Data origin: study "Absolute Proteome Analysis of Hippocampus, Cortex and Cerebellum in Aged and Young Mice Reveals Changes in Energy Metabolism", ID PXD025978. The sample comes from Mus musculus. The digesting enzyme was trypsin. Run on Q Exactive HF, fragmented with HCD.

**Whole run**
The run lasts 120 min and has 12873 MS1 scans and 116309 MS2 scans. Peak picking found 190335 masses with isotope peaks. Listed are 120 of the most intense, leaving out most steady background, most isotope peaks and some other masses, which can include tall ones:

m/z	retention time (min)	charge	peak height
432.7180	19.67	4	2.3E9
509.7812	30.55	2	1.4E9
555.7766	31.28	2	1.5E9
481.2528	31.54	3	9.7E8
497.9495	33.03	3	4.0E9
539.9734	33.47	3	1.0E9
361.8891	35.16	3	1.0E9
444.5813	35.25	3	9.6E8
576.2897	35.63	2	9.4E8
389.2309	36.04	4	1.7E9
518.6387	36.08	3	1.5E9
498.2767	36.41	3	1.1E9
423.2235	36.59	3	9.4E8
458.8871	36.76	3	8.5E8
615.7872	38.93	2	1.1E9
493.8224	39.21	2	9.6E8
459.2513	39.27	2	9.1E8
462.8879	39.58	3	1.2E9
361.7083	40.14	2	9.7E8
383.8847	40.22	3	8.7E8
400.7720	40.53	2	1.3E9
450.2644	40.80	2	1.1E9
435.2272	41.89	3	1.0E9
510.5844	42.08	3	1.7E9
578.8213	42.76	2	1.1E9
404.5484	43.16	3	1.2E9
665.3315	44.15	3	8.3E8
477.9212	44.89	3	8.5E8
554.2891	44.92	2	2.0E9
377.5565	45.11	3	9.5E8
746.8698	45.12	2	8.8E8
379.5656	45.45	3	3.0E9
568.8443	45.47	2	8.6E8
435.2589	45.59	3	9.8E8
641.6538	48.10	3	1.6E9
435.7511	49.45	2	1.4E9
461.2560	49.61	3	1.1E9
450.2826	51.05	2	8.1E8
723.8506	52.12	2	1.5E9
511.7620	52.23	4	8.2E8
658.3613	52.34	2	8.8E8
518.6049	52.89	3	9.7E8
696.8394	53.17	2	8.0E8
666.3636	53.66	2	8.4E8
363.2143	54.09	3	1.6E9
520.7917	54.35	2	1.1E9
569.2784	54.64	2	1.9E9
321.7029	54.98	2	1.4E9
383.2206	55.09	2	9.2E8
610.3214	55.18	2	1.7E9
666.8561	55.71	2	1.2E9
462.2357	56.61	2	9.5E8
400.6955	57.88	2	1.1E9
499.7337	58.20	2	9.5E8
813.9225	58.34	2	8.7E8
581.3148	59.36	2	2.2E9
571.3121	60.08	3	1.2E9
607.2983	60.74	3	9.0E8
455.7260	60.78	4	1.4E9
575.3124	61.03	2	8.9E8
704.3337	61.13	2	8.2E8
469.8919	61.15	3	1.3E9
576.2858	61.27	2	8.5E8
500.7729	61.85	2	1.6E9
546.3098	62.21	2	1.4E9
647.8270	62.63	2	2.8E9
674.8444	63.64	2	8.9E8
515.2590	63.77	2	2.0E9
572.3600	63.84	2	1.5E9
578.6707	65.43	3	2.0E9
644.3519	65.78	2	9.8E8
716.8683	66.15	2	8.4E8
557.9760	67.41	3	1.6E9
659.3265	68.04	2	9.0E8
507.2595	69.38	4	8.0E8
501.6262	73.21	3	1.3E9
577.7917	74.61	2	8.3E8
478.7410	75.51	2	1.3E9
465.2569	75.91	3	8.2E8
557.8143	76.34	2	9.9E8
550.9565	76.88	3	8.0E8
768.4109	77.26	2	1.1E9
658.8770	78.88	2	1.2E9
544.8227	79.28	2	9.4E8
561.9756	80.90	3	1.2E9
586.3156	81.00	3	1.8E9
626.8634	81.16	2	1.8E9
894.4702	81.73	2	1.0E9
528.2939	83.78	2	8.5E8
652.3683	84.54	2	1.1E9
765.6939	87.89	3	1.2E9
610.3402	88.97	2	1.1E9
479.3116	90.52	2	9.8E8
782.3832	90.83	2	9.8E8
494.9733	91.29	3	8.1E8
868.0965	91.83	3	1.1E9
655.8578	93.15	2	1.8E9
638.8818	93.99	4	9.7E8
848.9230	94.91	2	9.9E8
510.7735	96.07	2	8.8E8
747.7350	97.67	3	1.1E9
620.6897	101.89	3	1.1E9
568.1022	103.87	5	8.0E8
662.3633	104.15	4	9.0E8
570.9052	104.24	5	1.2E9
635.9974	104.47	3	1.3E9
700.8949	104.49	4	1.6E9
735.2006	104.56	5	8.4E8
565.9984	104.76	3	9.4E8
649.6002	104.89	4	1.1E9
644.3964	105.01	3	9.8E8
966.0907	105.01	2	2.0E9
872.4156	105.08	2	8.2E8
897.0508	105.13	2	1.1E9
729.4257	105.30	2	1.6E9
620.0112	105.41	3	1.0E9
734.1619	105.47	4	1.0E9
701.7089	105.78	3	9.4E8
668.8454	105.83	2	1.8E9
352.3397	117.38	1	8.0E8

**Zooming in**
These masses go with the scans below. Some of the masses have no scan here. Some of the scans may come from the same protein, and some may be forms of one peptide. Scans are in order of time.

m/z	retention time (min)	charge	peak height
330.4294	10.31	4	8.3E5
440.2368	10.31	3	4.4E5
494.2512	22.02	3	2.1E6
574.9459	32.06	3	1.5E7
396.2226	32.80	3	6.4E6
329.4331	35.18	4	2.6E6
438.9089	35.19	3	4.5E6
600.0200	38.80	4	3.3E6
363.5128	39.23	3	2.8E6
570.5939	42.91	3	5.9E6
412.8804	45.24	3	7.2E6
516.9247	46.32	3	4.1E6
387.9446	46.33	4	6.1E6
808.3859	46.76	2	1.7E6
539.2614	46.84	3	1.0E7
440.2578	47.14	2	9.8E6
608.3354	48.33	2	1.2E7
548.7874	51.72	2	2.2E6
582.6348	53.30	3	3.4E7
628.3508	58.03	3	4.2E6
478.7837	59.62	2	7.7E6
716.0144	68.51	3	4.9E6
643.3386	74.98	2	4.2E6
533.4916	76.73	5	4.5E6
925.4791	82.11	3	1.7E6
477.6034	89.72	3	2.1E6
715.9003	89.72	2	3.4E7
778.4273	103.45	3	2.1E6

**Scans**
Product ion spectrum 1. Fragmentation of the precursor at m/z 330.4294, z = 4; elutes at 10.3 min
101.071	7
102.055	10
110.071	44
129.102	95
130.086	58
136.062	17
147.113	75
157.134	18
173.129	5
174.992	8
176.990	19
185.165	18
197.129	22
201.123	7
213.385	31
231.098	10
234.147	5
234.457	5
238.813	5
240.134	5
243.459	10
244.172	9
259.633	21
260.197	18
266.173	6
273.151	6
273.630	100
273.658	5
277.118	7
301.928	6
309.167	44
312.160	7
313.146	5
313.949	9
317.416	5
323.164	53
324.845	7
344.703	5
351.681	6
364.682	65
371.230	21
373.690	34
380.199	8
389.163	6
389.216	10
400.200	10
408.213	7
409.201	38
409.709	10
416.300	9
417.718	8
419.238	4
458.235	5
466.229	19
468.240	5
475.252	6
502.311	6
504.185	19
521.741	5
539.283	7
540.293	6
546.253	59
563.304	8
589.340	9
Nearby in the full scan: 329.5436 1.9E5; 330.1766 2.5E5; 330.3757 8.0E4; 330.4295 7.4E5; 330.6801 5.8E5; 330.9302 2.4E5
Best hit: HRDHVTANQLK (prob. 99%)
Protein: Neurobeachin (Nbea, Q9EPN1)
Fragment assignments: y1 147.113; y2 260.197; b4 546.253; b4++ 273.630; b5++ 323.164; b6++ 373.690; b8++ 466.229; y1-H2O 129.102; y1-NH3 130.086; y3-NH3 371.230; b6-H2O++ 364.682; b7-H2O++ 400.200; b9-NH3++ 521.741; a2 266.173; int(VT-CO) 173.129; int(VT) 201.123; Q immonium 101.071; H immonium 110.071

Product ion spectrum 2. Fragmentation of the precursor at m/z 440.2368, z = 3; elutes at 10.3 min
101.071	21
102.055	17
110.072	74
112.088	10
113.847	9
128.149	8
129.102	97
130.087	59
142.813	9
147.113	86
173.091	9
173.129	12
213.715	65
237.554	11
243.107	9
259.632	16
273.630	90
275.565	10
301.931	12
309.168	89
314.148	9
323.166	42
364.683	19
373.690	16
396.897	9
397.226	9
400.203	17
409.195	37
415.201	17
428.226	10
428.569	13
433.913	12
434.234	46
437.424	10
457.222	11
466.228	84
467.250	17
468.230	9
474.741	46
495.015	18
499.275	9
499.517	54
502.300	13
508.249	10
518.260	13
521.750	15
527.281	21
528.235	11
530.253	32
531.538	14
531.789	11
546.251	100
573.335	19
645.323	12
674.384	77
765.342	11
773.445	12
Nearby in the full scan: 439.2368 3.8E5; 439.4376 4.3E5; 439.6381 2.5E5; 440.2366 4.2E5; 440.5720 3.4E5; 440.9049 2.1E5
Same neutral mass as scan 1, in a different charge state and at about the same time. Recurring here: that scan's b4, b4++, b5++, b6++, b8++ and y1.
Best hit: HRDHVTANQLK (prob. 99%)
Protein: Neurobeachin (Nbea, Q9EPN1)
Fragment assignments: y1 147.113; y4 502.300; y5 573.335; y6 674.384; y7 773.445; b3 409.195; b4 546.251; b4++ 273.630; b5 645.323; b5++ 323.166; b6++ 373.690; b8++ 466.228; b9++ 530.253; y1-H2O 129.102; y1-NH3 130.087; b4-H2O 528.235; b6-H2O++ 364.683; b7-H2O++ 400.203; b8-H2O++ 457.222; b9-NH3++ 521.750; a4 518.260; precursor-H2O+++ 434.234; int(TA) 173.091; int(NQ) 243.107; int(ANQ) 314.148; Q immonium 101.071; H immonium 110.072; R-NH3 immonium 112.088

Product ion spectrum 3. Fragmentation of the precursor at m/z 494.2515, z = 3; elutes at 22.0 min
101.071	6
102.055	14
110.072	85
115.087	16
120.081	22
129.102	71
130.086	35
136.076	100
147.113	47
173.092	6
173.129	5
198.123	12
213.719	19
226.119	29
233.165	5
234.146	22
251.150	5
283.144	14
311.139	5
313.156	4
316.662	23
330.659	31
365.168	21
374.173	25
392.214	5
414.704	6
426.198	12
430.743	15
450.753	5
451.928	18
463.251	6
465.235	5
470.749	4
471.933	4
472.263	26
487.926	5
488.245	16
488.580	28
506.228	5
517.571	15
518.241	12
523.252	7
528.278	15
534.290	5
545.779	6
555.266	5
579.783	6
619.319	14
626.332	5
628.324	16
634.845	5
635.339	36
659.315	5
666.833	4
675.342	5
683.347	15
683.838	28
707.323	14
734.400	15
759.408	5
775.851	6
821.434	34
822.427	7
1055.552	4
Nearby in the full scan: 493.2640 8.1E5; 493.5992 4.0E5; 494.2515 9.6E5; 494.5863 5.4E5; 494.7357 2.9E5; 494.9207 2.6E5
Best hit: PQEAPHSVTAASASK (prob. 99%)
Protein: Neurobeachin (Nbea, Q9EPN1)
Fragment assignments: y1 147.113; y2 234.146; y4 392.214; y5 463.251; y6 534.290; y7 635.339; y8 734.400; y9 821.434; y11 1055.552; y11++ 528.278; y13++ 628.324; b2 226.119; b4 426.198; b5 523.252; b6++ 330.659; b7++ 374.173; y1-H2O 129.102; y1-NH3 130.086; y10-H2O++ 470.749; y13-H2O++ 619.319; y14-H2O++ 683.347; y14-NH3++ 683.838; b5-NH3 506.228; b7-H2O++ 365.168; b8-H2O++ 414.704; b9-H2O++ 465.235; b12-H2O++ 579.783; b14-NH3++ 659.315; a2 198.123; precursor-H2O+++ 488.245; precursor-NH3+++ 488.580; int(TA) 173.092; Q immonium 101.071; E immonium 102.055; H immonium 110.072

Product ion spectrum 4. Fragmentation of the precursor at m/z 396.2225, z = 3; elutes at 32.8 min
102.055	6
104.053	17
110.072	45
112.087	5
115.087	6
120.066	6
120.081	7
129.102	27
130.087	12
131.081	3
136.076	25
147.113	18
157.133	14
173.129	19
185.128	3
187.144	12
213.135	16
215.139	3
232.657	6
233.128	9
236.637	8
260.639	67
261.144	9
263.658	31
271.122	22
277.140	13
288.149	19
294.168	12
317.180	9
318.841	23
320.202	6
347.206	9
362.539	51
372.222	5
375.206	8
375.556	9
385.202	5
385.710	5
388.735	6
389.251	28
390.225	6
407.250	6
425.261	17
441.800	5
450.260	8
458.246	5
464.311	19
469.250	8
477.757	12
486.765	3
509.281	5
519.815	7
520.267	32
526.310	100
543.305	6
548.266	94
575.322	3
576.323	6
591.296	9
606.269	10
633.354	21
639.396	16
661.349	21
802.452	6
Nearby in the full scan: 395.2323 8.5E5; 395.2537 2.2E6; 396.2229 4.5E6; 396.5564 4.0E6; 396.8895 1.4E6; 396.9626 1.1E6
Best hit: MRPYIHRLT (prob. 99%)
Protein: Tenascin-R (Tnr, Q8BYI9)
Fragment assignments: y1 120.066; y3 389.251; y4 526.310; y4++ 263.658; y5 639.396; y5++ 320.202; y6 802.452; y7++ 450.260; b2 288.149; b3 385.202; b4 548.266; b5 661.349; b7++ 477.757; y1-H2O 102.055; y2-H2O 215.139; y3-NH3 372.222; y4-NH3 509.281; b2-NH3 271.122; b7-NH3++ 469.250; a4 520.267; a5 633.354; int(HR) 294.168; int(IHR) 407.250; M immonium 104.053; H immonium 110.072; R-NH3 immonium 112.087; Y immonium 136.076

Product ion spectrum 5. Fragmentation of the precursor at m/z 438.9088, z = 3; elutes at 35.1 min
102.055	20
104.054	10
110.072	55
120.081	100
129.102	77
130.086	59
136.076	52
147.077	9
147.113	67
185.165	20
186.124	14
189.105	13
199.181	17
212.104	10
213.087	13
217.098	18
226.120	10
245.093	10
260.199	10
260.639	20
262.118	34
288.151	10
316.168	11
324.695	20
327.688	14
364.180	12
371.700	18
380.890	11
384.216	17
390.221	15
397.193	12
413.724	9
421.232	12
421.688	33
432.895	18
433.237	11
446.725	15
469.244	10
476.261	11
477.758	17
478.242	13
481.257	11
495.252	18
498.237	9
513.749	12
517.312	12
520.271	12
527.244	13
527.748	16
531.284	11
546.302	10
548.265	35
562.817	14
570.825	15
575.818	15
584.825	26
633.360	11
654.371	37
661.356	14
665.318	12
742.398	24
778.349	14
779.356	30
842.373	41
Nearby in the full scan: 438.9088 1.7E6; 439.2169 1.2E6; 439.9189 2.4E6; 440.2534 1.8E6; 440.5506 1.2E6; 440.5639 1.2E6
Against scan 4, this peptide measures about 128.06 Da heavier. Recurring here: that scan's b2, b4, b5 and b7++. Shifted by that mass, divided by the ion's charge: that scan's y3 to 517.312 (y5 here), y4 to 654.371 (y6 here), y4++ to 327.688 (y6++ here).
Best hit: MRPYIHRLTAG (prob. 99%)
Protein: Tenascin-R (Tnr, Q8BYI9)
Fragment assignments: y2 147.077; y5 517.312; y6 654.371; y6++ 327.688; b2 288.151; b4 548.265; b5 661.356; b7++ 477.758; b9++ 584.825; b7-NH3++ 469.244; b9-H2O++ 575.818; a4 520.271; a5 633.360; precursor-NH3+++ 433.237; M immonium 104.054; H immonium 110.072; Y immonium 136.076

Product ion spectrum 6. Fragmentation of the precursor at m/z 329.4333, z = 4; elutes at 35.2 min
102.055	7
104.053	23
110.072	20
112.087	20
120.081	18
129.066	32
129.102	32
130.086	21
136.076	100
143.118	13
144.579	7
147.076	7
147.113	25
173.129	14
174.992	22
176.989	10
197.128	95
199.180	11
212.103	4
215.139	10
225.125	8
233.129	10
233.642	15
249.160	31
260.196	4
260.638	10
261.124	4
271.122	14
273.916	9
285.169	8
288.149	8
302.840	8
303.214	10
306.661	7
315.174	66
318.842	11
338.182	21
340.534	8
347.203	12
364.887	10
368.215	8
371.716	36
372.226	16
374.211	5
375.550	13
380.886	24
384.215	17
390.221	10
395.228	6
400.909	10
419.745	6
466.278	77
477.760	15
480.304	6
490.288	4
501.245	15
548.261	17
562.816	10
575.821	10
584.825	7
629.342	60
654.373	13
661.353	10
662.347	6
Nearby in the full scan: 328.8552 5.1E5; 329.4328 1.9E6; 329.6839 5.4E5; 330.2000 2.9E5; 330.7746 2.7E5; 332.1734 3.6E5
Same neutral mass as scan 5, at another charge and at about the same time. Recurring here: that scan's b2, b4, b5, b7++, b9++, y2 and y6.
Best hit: MRPYIHRLTAG (prob. 60%)
Protein: Tenascin-R (Tnr, Q8BYI9), if the peptide is right
Fragment assignments: y2 147.076; y6 654.373; y10+++ 395.228; b2 288.149; b2++ 144.579; b4 548.261; b5 661.353; b7++ 477.760; b7+++ 318.842; b9++ 584.825; b9+++ 390.221; y2-H2O 129.066; b2-NH3 271.122; b9-H2O++ 575.821; M immonium 104.053; H immonium 110.072; R-NH3 immonium 112.087; Y immonium 136.076

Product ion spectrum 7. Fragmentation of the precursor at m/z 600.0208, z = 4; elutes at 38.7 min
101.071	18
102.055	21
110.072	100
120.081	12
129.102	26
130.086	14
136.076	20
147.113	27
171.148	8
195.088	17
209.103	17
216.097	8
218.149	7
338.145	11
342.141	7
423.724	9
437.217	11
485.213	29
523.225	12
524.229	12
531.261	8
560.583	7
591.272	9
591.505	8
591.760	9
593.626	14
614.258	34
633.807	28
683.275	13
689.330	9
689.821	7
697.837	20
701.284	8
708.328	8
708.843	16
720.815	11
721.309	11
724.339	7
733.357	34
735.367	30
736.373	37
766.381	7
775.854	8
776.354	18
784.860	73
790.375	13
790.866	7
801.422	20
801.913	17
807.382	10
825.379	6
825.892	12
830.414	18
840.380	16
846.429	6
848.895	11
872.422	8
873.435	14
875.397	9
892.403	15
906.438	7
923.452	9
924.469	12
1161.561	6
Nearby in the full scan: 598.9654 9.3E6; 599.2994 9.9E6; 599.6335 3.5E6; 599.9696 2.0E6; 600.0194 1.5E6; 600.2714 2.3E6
Best hit: HAEFESQCAQYAADRREEEK (prob. 99%)
Protein: Neurobeachin (Nbea, Q9EPN1)
Fragment assignments: y1 147.113; y6++ 423.724; y10++ 633.807; y11++ 697.837; y12++ 733.357; y13++ 784.860; y14++ 848.895; y15++ 892.403; b2 209.103; b3 338.145; b4 485.213; b5 614.258; b6 701.284; b12++ 683.275; y1-H2O 129.102; y1-NH3 130.086; y11-NH3++ 689.330; y12-H2O++ 724.339; y13-H2O++ 775.854; y13-NH3++ 776.354; y14-NH3++ 840.380; b6-H2O++ 342.141; int(SQ) 216.097; Q immonium 101.071; E immonium 102.055; H immonium 110.072; F immonium 120.081; Y immonium 136.076
Likely interfering peptide: HGAGAEISTVHPEQYAK, 3+, precursor 598.96. Ions: b2 195.088; y2 218.149; b6 523.225; y6 735.367; y7 872.422; b10 923.452

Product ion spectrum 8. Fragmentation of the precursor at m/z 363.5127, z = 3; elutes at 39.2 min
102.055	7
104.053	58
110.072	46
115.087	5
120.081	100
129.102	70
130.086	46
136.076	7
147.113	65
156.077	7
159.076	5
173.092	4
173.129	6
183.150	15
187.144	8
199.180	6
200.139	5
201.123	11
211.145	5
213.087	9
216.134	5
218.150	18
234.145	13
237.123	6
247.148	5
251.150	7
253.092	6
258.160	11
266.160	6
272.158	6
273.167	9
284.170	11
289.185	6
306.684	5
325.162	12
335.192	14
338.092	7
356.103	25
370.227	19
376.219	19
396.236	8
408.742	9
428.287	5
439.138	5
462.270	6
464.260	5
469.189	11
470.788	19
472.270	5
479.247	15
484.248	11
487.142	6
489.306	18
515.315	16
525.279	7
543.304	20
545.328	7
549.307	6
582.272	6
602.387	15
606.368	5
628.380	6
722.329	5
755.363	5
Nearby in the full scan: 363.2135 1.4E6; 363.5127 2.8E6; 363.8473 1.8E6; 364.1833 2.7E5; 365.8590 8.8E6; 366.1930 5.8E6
Best hit: MCDHLISAAK (prob. 99%)
Protein: Neurobeachin (Nbea, Q9EPN1)
Fragment assignments: y1 147.113; y2 218.150; y3 289.185; y4 376.219; y5 489.306; y6 602.387; y7++ 370.227; y9++ 479.247; b4 487.142; y1-H2O 129.102; y1-NH3 130.086; y2-H2O 200.139; y2-NH3 201.123; y3-NH3 272.158; int(CDH) 356.103; int(CDHL) 469.189; M immonium 104.053; H immonium 110.072
Likely interfering peptide: FPRAAPLTSK, 3+, precursor 363.21. Ions: y2 234.145; y3 335.192; b4 472.270; b5 543.304; y5 545.328

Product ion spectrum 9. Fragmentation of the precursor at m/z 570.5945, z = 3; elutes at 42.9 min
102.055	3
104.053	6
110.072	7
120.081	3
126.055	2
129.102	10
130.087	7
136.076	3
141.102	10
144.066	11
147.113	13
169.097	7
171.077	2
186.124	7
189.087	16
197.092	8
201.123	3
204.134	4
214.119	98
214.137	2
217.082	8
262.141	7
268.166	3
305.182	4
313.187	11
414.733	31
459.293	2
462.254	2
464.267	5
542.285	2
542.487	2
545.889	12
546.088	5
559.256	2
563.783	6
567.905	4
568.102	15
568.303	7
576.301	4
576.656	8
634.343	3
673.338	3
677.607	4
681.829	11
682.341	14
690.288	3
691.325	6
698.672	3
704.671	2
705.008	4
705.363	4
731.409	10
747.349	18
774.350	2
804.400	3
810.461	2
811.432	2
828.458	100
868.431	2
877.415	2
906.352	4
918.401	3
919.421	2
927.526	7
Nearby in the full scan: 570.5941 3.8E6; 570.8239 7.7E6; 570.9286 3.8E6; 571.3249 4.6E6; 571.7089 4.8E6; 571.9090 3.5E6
Best hit: DTMARSEDLDNSIDK (prob. 99%)
Protein: Structural maintenance of chromosomes protein 3 (Smc3, Q9CW03)
Fragment assignments: y1 147.113; y2 262.141; y4 462.254; y5 576.301; y6 691.325; y7 804.400; y8 919.421; y12++ 681.829; y13++ 747.349; b2 217.082; b8 906.352; y1-H2O 129.102; y1-NH3 130.087; y10-H2O++ 559.256; a2 189.087; E immonium 102.055; M immonium 104.053

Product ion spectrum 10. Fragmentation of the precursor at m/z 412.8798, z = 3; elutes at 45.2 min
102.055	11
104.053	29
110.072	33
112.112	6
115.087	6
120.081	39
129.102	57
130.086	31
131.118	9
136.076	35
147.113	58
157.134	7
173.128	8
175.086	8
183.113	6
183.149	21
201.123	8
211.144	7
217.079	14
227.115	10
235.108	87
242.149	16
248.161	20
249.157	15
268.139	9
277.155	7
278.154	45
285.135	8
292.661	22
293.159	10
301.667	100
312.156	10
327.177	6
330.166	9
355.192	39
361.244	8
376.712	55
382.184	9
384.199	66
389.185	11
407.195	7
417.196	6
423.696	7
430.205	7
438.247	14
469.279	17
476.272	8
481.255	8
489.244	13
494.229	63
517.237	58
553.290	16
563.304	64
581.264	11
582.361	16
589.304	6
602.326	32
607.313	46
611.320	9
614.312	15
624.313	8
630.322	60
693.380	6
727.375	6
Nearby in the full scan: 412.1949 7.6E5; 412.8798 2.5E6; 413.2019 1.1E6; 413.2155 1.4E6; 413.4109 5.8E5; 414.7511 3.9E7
Best hit: ASRDSILSEMK (prob. 99%)
Protein: Structural maintenance of chromosomes protein 3 (Smc3, Q9CW03)
Fragment assignments: y1 147.113; y2 278.154; y3 407.195; y4 494.229; y5 607.313; b4 430.205; b5 517.237; b6 630.322; y1-H2O 129.102; y1-NH3 130.086; y3-H2O 389.185; y5-H2O 589.304; a5 489.244; a6 602.326; int(LSE-H2O) 312.156; int(LSE) 330.166; E immonium 102.055; M immonium 104.053

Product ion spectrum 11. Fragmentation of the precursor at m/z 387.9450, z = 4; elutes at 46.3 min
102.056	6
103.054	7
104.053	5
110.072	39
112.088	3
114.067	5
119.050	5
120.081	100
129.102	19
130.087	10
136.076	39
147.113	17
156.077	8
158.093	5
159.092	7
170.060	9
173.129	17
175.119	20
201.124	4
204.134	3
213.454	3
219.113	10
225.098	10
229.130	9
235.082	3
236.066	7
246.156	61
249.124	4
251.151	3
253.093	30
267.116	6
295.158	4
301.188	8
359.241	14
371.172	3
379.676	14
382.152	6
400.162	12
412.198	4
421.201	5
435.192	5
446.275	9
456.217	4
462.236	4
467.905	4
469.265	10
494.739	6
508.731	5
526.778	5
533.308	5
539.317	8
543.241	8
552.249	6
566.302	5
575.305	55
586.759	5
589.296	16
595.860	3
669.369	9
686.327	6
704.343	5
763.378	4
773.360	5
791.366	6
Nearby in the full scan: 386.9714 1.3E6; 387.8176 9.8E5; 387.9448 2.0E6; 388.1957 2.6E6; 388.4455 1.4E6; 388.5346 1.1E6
Best hit: FDHPDRTFSSIAR (prob. 99%)
Protein: Neurobeachin (Nbea, Q9EPN1)
Fragment assignments: y1 175.119; y2 246.156; y3 359.241; y4 446.275; y5 533.308; y8++ 469.265; y9++ 526.778; y10++ 575.305; y12+++ 467.905; b3 400.162; b8++ 508.731; b9++ 552.249; y1-NH3 158.093; y2-NH3 229.130; y10-H2O++ 566.302; b3-H2O 382.152; b9-H2O++ 543.241; b10-H2O++ 586.759; int(SI-CO) 173.129; int(SI) 201.124; int(DH-CO) 225.098; int(TF) 249.124; int(DH) 253.093; H immonium 110.072; R-NH3 immonium 112.088; F immonium 120.081

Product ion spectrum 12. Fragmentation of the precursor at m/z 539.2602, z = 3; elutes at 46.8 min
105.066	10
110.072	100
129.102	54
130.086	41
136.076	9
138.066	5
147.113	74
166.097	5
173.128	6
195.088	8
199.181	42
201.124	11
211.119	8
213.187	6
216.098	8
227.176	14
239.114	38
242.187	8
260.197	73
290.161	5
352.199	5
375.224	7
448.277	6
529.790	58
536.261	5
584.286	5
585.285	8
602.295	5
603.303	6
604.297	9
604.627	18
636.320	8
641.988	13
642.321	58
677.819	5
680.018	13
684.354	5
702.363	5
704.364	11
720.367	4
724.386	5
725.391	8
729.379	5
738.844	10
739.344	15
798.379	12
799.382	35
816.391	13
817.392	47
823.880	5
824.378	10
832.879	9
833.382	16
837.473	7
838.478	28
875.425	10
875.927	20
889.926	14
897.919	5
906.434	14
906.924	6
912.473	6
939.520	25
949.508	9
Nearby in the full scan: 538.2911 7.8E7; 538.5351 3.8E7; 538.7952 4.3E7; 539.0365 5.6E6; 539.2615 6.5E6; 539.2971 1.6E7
Best hit: SQESLTEHPSEMLK (prob. 80%)
Protein: Neurobeachin (Nbea, Q9EPN1), if the peptide is right
Fragment assignments: y1 147.113; y2 260.197; y6 704.364; y9++ 536.261; y11++ 636.320; b2 216.098; y1-H2O 129.102; y1-NH3 130.086; y2-H2O 242.187; y10-NH3++ 584.286; H immonium 110.072

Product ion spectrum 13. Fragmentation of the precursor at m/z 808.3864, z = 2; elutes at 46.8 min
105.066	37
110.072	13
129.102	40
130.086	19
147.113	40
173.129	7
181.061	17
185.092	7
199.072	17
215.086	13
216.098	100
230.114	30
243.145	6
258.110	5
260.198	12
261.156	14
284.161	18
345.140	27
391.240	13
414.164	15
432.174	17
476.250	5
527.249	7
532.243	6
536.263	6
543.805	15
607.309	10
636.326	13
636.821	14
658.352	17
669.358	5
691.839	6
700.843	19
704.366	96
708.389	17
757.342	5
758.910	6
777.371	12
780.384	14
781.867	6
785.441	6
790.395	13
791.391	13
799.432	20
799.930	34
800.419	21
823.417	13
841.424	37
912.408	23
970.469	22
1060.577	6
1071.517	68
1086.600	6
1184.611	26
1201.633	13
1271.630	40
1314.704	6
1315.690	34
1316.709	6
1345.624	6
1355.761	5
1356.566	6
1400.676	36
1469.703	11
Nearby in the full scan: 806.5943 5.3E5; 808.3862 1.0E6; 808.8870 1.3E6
Best hit: SQESLTEHPSEMLK (prob. 99%)
Protein: Neurobeachin (Nbea, Q9EPN1)
Fragment assignments: y1 147.113; y2 260.198; y3 391.240; y5 607.309; y6 704.366; y7 841.424; y8 970.469; y9 1071.517; y9++ 536.263; y10 1184.611; y11 1271.630; y11++ 636.326; y12 1400.676; y12++ 700.843; b2 216.098; b3 345.140; b4 432.174; b8 912.408; b12 1356.566; y1-H2O 129.102; y1-NH3 130.086; y7-H2O 823.417; y12-H2O++ 691.839; b2-NH3 199.072; b4-H2O 414.164; b5-H2O 527.249; b7-H2O 757.342; int(PS) 185.092; int(QE-CO) 230.114; int(QE) 258.110; H immonium 110.072

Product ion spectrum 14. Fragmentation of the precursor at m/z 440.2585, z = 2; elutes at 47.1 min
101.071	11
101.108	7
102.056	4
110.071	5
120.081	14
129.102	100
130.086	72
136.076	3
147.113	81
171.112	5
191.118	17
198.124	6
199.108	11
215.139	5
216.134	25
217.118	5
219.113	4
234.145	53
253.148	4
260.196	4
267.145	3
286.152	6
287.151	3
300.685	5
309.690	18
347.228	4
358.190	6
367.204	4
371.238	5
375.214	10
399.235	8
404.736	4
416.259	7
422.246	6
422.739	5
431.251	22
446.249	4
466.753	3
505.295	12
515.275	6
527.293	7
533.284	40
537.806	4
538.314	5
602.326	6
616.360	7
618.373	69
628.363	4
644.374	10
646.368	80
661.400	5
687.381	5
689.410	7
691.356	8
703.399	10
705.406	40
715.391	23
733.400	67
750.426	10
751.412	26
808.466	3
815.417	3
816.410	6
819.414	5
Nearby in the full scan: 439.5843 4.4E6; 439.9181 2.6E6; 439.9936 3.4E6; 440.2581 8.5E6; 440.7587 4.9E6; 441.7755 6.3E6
Best hit: AFRASISK (prob. 70%); AFRAISSK (prob. 5%)
The order of two neighbouring residues is in doubt.
Fragment assignments (best match): y1 147.113; y2 234.145; y3 347.228; y5 505.295; y6 661.400; y7 808.466; y7++ 404.736; b2 219.113; b3 375.214; b4 446.249; b5 533.284; b5++ 267.145; b6 646.368; b7 733.400; b7++ 367.204; y1-H2O 129.102; y1-NH3 130.086; y2-H2O 216.134; y2-NH3 217.118; y6-NH3 644.374; b3-NH3 358.190; b5-H2O 515.275; b6-H2O 628.363; b7-H2O 715.391; a2 191.118; a6 618.373; a7 705.406; precursor-H2O++ 431.251; K immonium 101.108; F immonium 120.081

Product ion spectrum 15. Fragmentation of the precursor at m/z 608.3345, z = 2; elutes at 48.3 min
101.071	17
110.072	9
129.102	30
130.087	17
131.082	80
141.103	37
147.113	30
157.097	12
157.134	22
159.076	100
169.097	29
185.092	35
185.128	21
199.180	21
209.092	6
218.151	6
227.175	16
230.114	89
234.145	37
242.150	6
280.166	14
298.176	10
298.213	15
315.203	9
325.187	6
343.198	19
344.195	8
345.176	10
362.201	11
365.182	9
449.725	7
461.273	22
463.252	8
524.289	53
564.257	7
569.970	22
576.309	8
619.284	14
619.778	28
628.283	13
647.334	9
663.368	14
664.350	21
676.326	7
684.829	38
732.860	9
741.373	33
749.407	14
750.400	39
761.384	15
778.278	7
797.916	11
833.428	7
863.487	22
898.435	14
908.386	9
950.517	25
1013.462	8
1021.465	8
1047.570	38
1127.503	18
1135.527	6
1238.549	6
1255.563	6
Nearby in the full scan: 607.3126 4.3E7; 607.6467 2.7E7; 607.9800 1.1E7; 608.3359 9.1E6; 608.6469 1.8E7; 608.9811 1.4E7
Best hit: PAPSISSISQTK (prob. 99%)
Protein: Neurobeachin (Nbea, Q9EPN1)
Fragment assignments: y1 147.113; y4 463.252; y6 663.368; y7 750.400; y8 863.487; y9 950.517; y10 1047.570; y10++ 524.289; b2 169.097; y1-H2O 129.102; y1-NH3 130.087; a2 141.103; int(PSI-H2O) 280.166; int(PSI) 298.176; Q immonium 101.071

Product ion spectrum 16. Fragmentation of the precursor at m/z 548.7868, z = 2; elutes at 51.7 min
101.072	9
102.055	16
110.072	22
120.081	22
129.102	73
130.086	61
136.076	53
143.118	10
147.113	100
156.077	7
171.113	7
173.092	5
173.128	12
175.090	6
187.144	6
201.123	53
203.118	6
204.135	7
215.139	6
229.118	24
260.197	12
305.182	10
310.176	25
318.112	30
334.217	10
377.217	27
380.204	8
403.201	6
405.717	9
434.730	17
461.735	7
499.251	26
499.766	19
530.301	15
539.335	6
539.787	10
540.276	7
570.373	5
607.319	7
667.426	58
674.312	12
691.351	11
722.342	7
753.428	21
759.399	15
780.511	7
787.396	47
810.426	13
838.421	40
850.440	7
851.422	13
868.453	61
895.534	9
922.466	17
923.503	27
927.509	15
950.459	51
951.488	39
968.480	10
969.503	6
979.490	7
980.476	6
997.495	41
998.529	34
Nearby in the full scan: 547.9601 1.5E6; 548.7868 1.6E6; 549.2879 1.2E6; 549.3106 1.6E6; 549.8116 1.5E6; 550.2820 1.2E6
Best hit: VEDSRSLYK (prob. 99%)
Protein: Tenascin-R (Tnr, Q8BYI9)
Fragment assignments: y1 147.113; y2 310.176; y6 753.428; y6++ 377.217; y7 868.453; y7++ 434.730; y8 997.495; y8++ 499.251; b2 229.118; b6 674.312; b7 787.396; b8 950.459; y1-H2O 129.102; y1-NH3 130.086; y7-H2O 850.440; y7-NH3 851.422; y8-H2O 979.490; y8-NH3 980.476; a2 201.123; a7 759.399; a8 922.466; precursor-NH3++ 540.276; E immonium 102.055; Y immonium 136.076

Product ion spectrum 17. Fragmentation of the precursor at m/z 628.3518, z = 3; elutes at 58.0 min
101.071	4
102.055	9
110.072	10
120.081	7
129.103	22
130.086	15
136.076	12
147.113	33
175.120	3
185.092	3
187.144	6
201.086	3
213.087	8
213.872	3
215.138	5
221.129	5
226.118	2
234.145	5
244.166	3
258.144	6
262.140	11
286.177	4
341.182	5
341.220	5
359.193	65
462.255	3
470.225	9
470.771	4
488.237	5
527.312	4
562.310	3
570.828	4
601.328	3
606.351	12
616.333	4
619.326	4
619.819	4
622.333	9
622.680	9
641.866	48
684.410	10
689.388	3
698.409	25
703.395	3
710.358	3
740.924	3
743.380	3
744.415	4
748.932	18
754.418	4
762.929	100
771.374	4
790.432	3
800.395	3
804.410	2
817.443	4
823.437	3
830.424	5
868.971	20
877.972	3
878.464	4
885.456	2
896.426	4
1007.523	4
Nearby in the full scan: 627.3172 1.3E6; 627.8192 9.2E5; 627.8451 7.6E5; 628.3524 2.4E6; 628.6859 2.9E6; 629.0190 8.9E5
Best hit: RVREAQSLISAAIEPDK (prob. 99%)
Protein: Serine and arginine-rich splicing factor 11 (Srsf11, E9Q6E5)
Fragment assignments: y1 147.113; y2 262.140; y3 359.193; y4 488.237; y8 830.424; b8++ 470.771; b9++ 527.312; b10++ 570.828; b11++ 606.351; b12++ 641.866; b13++ 698.409; b14++ 762.929; b16++ 868.971; y1-H2O 129.103; y1-NH3 130.086; y3-H2O 341.182; y4-H2O 470.225; b8-NH3++ 462.255; b10-NH3++ 562.310; b14-NH3++ 754.418; precursor-NH3+++ 622.680; int(PD-CO) 185.092; int(EA) 201.086; int(PD) 213.087; Q immonium 101.071; E immonium 102.055

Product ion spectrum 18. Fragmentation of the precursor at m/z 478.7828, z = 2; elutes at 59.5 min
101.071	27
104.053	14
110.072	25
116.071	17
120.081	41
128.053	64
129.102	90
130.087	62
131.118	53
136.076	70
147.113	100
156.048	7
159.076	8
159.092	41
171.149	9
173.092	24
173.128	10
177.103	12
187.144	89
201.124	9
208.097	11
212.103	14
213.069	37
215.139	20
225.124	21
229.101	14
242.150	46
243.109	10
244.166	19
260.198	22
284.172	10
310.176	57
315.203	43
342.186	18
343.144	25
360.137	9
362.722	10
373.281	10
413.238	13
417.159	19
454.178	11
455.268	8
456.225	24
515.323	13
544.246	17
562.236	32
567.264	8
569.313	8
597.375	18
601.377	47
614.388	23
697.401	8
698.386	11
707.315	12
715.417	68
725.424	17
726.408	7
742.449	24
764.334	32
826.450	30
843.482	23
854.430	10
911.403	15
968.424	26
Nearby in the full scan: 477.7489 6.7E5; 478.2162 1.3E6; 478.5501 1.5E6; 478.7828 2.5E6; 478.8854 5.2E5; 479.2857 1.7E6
Best hit: IQNPMILK (prob. 99%)
Protein: Neurobeachin (Nbea, Q9EPN1)
Fragment assignments: y1 147.113; y2 260.198; y3 373.281; y5 601.377; y6 715.417; y7 843.482; b2 242.150; y1-H2O 129.102; y1-NH3 130.087; y6-NH3 698.386; y7-NH3 826.450; b2-NH3 225.124; b5-NH3 567.264; int(PMI) 342.186; int(NPM) 343.144; int(PMIL) 455.268; int(NPMI) 456.225; Q immonium 101.071; M immonium 104.053

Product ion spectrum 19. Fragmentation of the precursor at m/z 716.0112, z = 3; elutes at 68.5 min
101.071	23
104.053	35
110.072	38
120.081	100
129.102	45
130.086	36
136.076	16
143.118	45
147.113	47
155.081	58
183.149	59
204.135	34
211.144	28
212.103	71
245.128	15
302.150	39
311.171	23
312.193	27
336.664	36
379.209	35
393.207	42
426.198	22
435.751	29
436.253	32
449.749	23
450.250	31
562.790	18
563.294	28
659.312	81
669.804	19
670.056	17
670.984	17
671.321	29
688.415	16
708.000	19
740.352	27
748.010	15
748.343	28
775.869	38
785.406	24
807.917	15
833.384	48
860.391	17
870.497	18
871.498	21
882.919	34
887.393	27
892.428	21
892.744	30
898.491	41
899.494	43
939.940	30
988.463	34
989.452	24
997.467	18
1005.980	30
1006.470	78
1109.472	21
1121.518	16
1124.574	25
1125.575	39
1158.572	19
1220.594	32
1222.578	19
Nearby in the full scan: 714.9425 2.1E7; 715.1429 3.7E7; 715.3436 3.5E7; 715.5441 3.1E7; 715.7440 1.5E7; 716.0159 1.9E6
Best hit: AVPNVDAGSIISDTERSDDGK (prob. 90%)
Protein: Neurobeachin (Nbea, Q9EPN1)
Fragment assignments: y1 147.113; y2 204.135; y10 1109.472; y14++ 740.352; y15++ 775.869; y16++ 833.384; y17++ 882.919; y18++ 939.940; y19++ 988.463; y1-H2O 129.102; y1-NH3 130.086; y6-H2O 659.312; a2 143.118; int(VPN) 311.171; int(PNVD) 426.198

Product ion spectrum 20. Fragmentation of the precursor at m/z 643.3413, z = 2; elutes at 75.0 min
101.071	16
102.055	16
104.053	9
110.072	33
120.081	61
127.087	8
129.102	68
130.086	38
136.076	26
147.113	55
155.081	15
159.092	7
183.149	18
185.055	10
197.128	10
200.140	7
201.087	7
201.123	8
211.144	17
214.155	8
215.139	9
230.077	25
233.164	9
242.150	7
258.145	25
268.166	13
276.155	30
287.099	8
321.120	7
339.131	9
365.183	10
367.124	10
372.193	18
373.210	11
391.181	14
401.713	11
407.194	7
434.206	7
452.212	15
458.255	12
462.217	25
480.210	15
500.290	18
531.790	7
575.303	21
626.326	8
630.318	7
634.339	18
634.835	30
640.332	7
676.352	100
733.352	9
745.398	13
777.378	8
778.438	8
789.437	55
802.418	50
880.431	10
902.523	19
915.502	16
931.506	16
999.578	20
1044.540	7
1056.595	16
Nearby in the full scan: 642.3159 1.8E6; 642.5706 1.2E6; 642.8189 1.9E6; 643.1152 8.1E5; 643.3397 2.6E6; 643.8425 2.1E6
Best hit: DNGPLITLADEK (prob. 90%)
Protein: Neurobeachin (Nbea, Q9EPN1)
Fragment assignments: y1 147.113; y2 276.155; y3 391.181; y4 462.217; y5 575.303; y6 676.352; y7 789.437; y8 902.523; y9 999.578; y9++ 500.290; y10 1056.595; b2 230.077; b3 287.099; y1-H2O 129.102; y1-NH3 130.086; y2-H2O 258.145; b4-NH3 367.124; b5-NH3 480.210; int(GP-CO) 127.087; int(GP) 155.081; int(PL-CO) 183.149; int(IT-H2O) 197.128; int(PL) 211.144; int(IT) 215.139; int(GPL) 268.166; E immonium 102.055

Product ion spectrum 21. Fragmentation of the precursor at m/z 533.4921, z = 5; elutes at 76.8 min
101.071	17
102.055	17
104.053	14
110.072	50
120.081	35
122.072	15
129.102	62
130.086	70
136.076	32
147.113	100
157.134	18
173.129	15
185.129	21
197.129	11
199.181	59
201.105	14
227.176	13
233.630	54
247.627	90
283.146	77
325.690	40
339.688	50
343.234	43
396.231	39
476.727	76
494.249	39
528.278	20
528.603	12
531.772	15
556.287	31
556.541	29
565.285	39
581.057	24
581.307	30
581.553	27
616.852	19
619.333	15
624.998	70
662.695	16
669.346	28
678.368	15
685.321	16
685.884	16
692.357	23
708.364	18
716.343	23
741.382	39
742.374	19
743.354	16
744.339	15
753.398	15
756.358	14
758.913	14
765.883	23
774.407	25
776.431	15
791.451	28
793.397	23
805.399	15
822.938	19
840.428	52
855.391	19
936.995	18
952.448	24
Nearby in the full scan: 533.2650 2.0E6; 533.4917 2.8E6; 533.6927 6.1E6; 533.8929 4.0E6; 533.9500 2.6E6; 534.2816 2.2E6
Best hit: REAHAILPMQFHSFDRSVVVPVK (prob. 99%)
Protein: Neurobeachin (Nbea, Q9EPN1)
Fragment assignments: y1 147.113; y3 343.234; y11++ 616.852; y13++ 758.913; y16++ 936.995; y16+++ 624.998; y17+++ 662.695; b4 494.249; b4++ 247.627; b5 565.285; b5++ 283.146; b6 678.368; b6++ 339.688; b7 791.451; b7++ 396.231; b18+++ 708.364; b19+++ 741.382; b20+++ 774.407; y1-H2O 129.102; y1-NH3 130.086; int(AI-CO) 157.134; int(AI) 185.129; int(VP) 197.129; int(IL-CO) 199.181; int(IL) 227.176; Q immonium 101.071; E immonium 102.055; M immonium 104.053; H immonium 110.072; F immonium 120.081

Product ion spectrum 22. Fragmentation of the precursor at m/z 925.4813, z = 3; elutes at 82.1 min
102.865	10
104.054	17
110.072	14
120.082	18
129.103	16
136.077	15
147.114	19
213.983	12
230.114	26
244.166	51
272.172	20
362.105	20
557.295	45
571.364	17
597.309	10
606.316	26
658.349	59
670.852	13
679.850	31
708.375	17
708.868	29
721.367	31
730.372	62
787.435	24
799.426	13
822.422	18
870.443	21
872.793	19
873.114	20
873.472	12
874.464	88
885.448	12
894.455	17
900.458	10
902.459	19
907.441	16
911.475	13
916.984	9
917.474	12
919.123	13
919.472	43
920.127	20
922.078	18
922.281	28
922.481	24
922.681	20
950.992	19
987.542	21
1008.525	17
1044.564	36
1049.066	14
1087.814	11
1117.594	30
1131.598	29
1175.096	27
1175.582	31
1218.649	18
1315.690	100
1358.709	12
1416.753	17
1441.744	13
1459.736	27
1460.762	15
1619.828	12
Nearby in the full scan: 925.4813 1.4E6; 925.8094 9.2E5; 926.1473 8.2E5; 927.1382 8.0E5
Best hit: ASGPIDHYRITFTPSSGISSEVTVPR (prob. 99%)
Protein: Tenascin-R (Tnr, Q8BYI9)
Fragment assignments: y2 272.172; y5 571.364; y7 787.435; y8 874.464; y9 987.542; y10 1044.564; y11 1131.598; y12 1218.649; y13 1315.690; y13++ 658.349; y14 1416.753; y14++ 708.868; y19++ 1049.066; y20++ 1117.594; y21++ 1175.096; y24+++ 872.793; b11++ 606.316; b12 1358.709; b12++ 679.850; b13 1459.736; b13++ 730.372; b15++ 822.422; b17++ 894.455; b18++ 950.992; y11-H2O++ 557.295; b11-H2O++ 597.309; b12-H2O++ 670.852; b13-H2O 1441.744; b13-H2O++ 721.367; b17-H2O++ 885.448; precursor-H2O+++ 919.472; H immonium 110.072; F immonium 120.082; Y immonium 136.077

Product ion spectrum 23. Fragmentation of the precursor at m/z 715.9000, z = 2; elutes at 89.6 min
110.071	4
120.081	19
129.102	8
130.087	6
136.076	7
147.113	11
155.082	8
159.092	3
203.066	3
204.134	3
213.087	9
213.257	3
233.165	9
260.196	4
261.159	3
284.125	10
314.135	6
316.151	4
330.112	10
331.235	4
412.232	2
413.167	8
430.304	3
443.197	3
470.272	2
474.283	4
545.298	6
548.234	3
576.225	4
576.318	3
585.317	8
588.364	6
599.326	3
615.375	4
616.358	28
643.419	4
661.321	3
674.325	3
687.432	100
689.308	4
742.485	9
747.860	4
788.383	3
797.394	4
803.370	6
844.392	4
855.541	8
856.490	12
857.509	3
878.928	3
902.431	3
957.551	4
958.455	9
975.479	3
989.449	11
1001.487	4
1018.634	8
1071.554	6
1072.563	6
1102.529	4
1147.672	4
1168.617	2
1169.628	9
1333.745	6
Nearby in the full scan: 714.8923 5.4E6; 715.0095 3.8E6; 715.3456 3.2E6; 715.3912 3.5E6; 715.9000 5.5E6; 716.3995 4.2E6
Best hit: PGEEYIVNVVALK (prob. 99%)
Protein: Tenascin-R (Tnr, Q8BYI9)
Fragment assignments: y1 147.113; y2 260.196; y3 331.235; y4 430.304; y6 643.419; y7 742.485; y9 1018.634; y10 1147.672; y12 1333.745; b2 155.082; b3 284.125; b4 413.167; b5 576.225; b6 689.308; b7 788.383; b8 902.431; b9 1001.487; y1-H2O 129.102; y1-NH3 130.087; a5 548.234; a6 661.321; Y immonium 136.076

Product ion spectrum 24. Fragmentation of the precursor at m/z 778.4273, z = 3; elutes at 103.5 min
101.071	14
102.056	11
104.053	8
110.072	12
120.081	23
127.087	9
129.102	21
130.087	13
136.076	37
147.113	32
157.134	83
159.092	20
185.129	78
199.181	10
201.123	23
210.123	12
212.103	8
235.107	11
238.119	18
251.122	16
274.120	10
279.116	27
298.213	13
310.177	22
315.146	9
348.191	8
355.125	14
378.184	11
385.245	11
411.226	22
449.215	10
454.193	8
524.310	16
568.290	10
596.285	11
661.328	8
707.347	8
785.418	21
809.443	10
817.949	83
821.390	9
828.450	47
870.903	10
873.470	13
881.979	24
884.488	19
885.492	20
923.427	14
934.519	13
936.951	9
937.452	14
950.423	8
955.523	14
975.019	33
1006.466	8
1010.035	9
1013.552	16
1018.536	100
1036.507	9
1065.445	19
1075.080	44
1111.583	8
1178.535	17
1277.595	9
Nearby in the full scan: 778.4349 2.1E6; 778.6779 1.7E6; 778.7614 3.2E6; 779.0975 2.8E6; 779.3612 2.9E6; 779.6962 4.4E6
Best hit: ALISWQPPRAAIENYVLTYK (prob. 90%)
Protein: Tenascin-R (Tnr, Q8BYI9)
Fragment assignments: y1 147.113; y2 310.177; y3 411.226; y4 524.310; y14++ 817.949; y15++ 881.979; y16++ 975.019; y17++ 1018.536; y18++ 1075.080; b2 185.129; b3 298.213; b4 385.245; y1-H2O 129.102; y1-NH3 130.087; y14-NH3++ 809.443; y15-NH3++ 873.470; a2 157.134; int(IS) 201.123; int(SW) 274.120; int(WQ) 315.146; Q immonium 101.071; E immonium 102.056; Y immonium 136.076; W immonium 159.092

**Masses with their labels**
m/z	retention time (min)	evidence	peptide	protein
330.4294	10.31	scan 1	HRDHVTANQLK	Nbea
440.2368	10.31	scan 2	HRDHVTANQLK	Nbea
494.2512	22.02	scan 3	PQEAPHSVTAASASK	Nbea
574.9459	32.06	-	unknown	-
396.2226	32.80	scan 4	MRPYIHRLT	Tnr
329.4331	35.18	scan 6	MRPYIHRLTAG (uncertain)	Tnr, if the peptide is right
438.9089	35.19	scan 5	MRPYIHRLTAG	Tnr
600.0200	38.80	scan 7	HAEFESQCAQYAADRREEEK	Nbea
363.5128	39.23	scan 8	MCDHLISAAK	Nbea
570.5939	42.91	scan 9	DTMARSEDLDNSIDK	Smc3
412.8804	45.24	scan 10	ASRDSILSEMK	Smc3
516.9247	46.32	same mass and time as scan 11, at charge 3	FDHPDRTFSSIAR	Nbea
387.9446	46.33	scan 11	FDHPDRTFSSIAR	Nbea
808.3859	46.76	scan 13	SQESLTEHPSEMLK	Nbea
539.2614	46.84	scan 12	SQESLTEHPSEMLK (uncertain)	Nbea, if the peptide is right
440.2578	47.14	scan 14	AFRASISK (uncertain)	-
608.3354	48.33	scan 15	PAPSISSISQTK	Nbea
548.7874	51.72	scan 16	VEDSRSLYK	Tnr
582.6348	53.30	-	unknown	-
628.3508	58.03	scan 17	RVREAQSLISAAIEPDK	Srsf11
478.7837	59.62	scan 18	IQNPMILK	Nbea
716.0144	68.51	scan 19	AVPNVDAGSIISDTERSDDGK	Nbea
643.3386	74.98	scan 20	DNGPLITLADEK	Nbea
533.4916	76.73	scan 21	REAHAILPMQFHSFDRSVVVPVK	Nbea
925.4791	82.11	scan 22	ASGPIDHYRITFTPSSGISSEVTVPR	Tnr
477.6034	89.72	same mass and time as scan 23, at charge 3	PGEEYIVNVVALK	Tnr
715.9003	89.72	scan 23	PGEEYIVNVVALK	Tnr
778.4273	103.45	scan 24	ALISWQPPRAAIENYVLTYK	Tnr

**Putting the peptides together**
- Scans 1, 2, 3, 7, 8, 11, 13, 15, 18, 19, 20 and 21: 11 peptides of Neurobeachin (Nbea, Q9EPN1). These scans cover residues 829-836, 1115-1126, 1241-1261, 1494-1508, 1704-1729, 1764-1786, 1990-2030 and 2397-2409 of its 2936 residues. Scan 12 may belong here too.
- Scans 4, 5, 16, 22, 23 and 24: 6 peptides of Tenascin-R (Tnr, Q8BYI9). These scans cover residues 476-488, 709-734, 1057-1076, 1246-1254 and 1340-1350 of its 1358 residues. Scan 6 may belong here too.
- Scans 9 and 10: 2 peptides of Structural maintenance of chromosomes protein 3 (Smc3, Q9CW03). These scans cover residues 730-740 and 875-889 of its 1217 residues.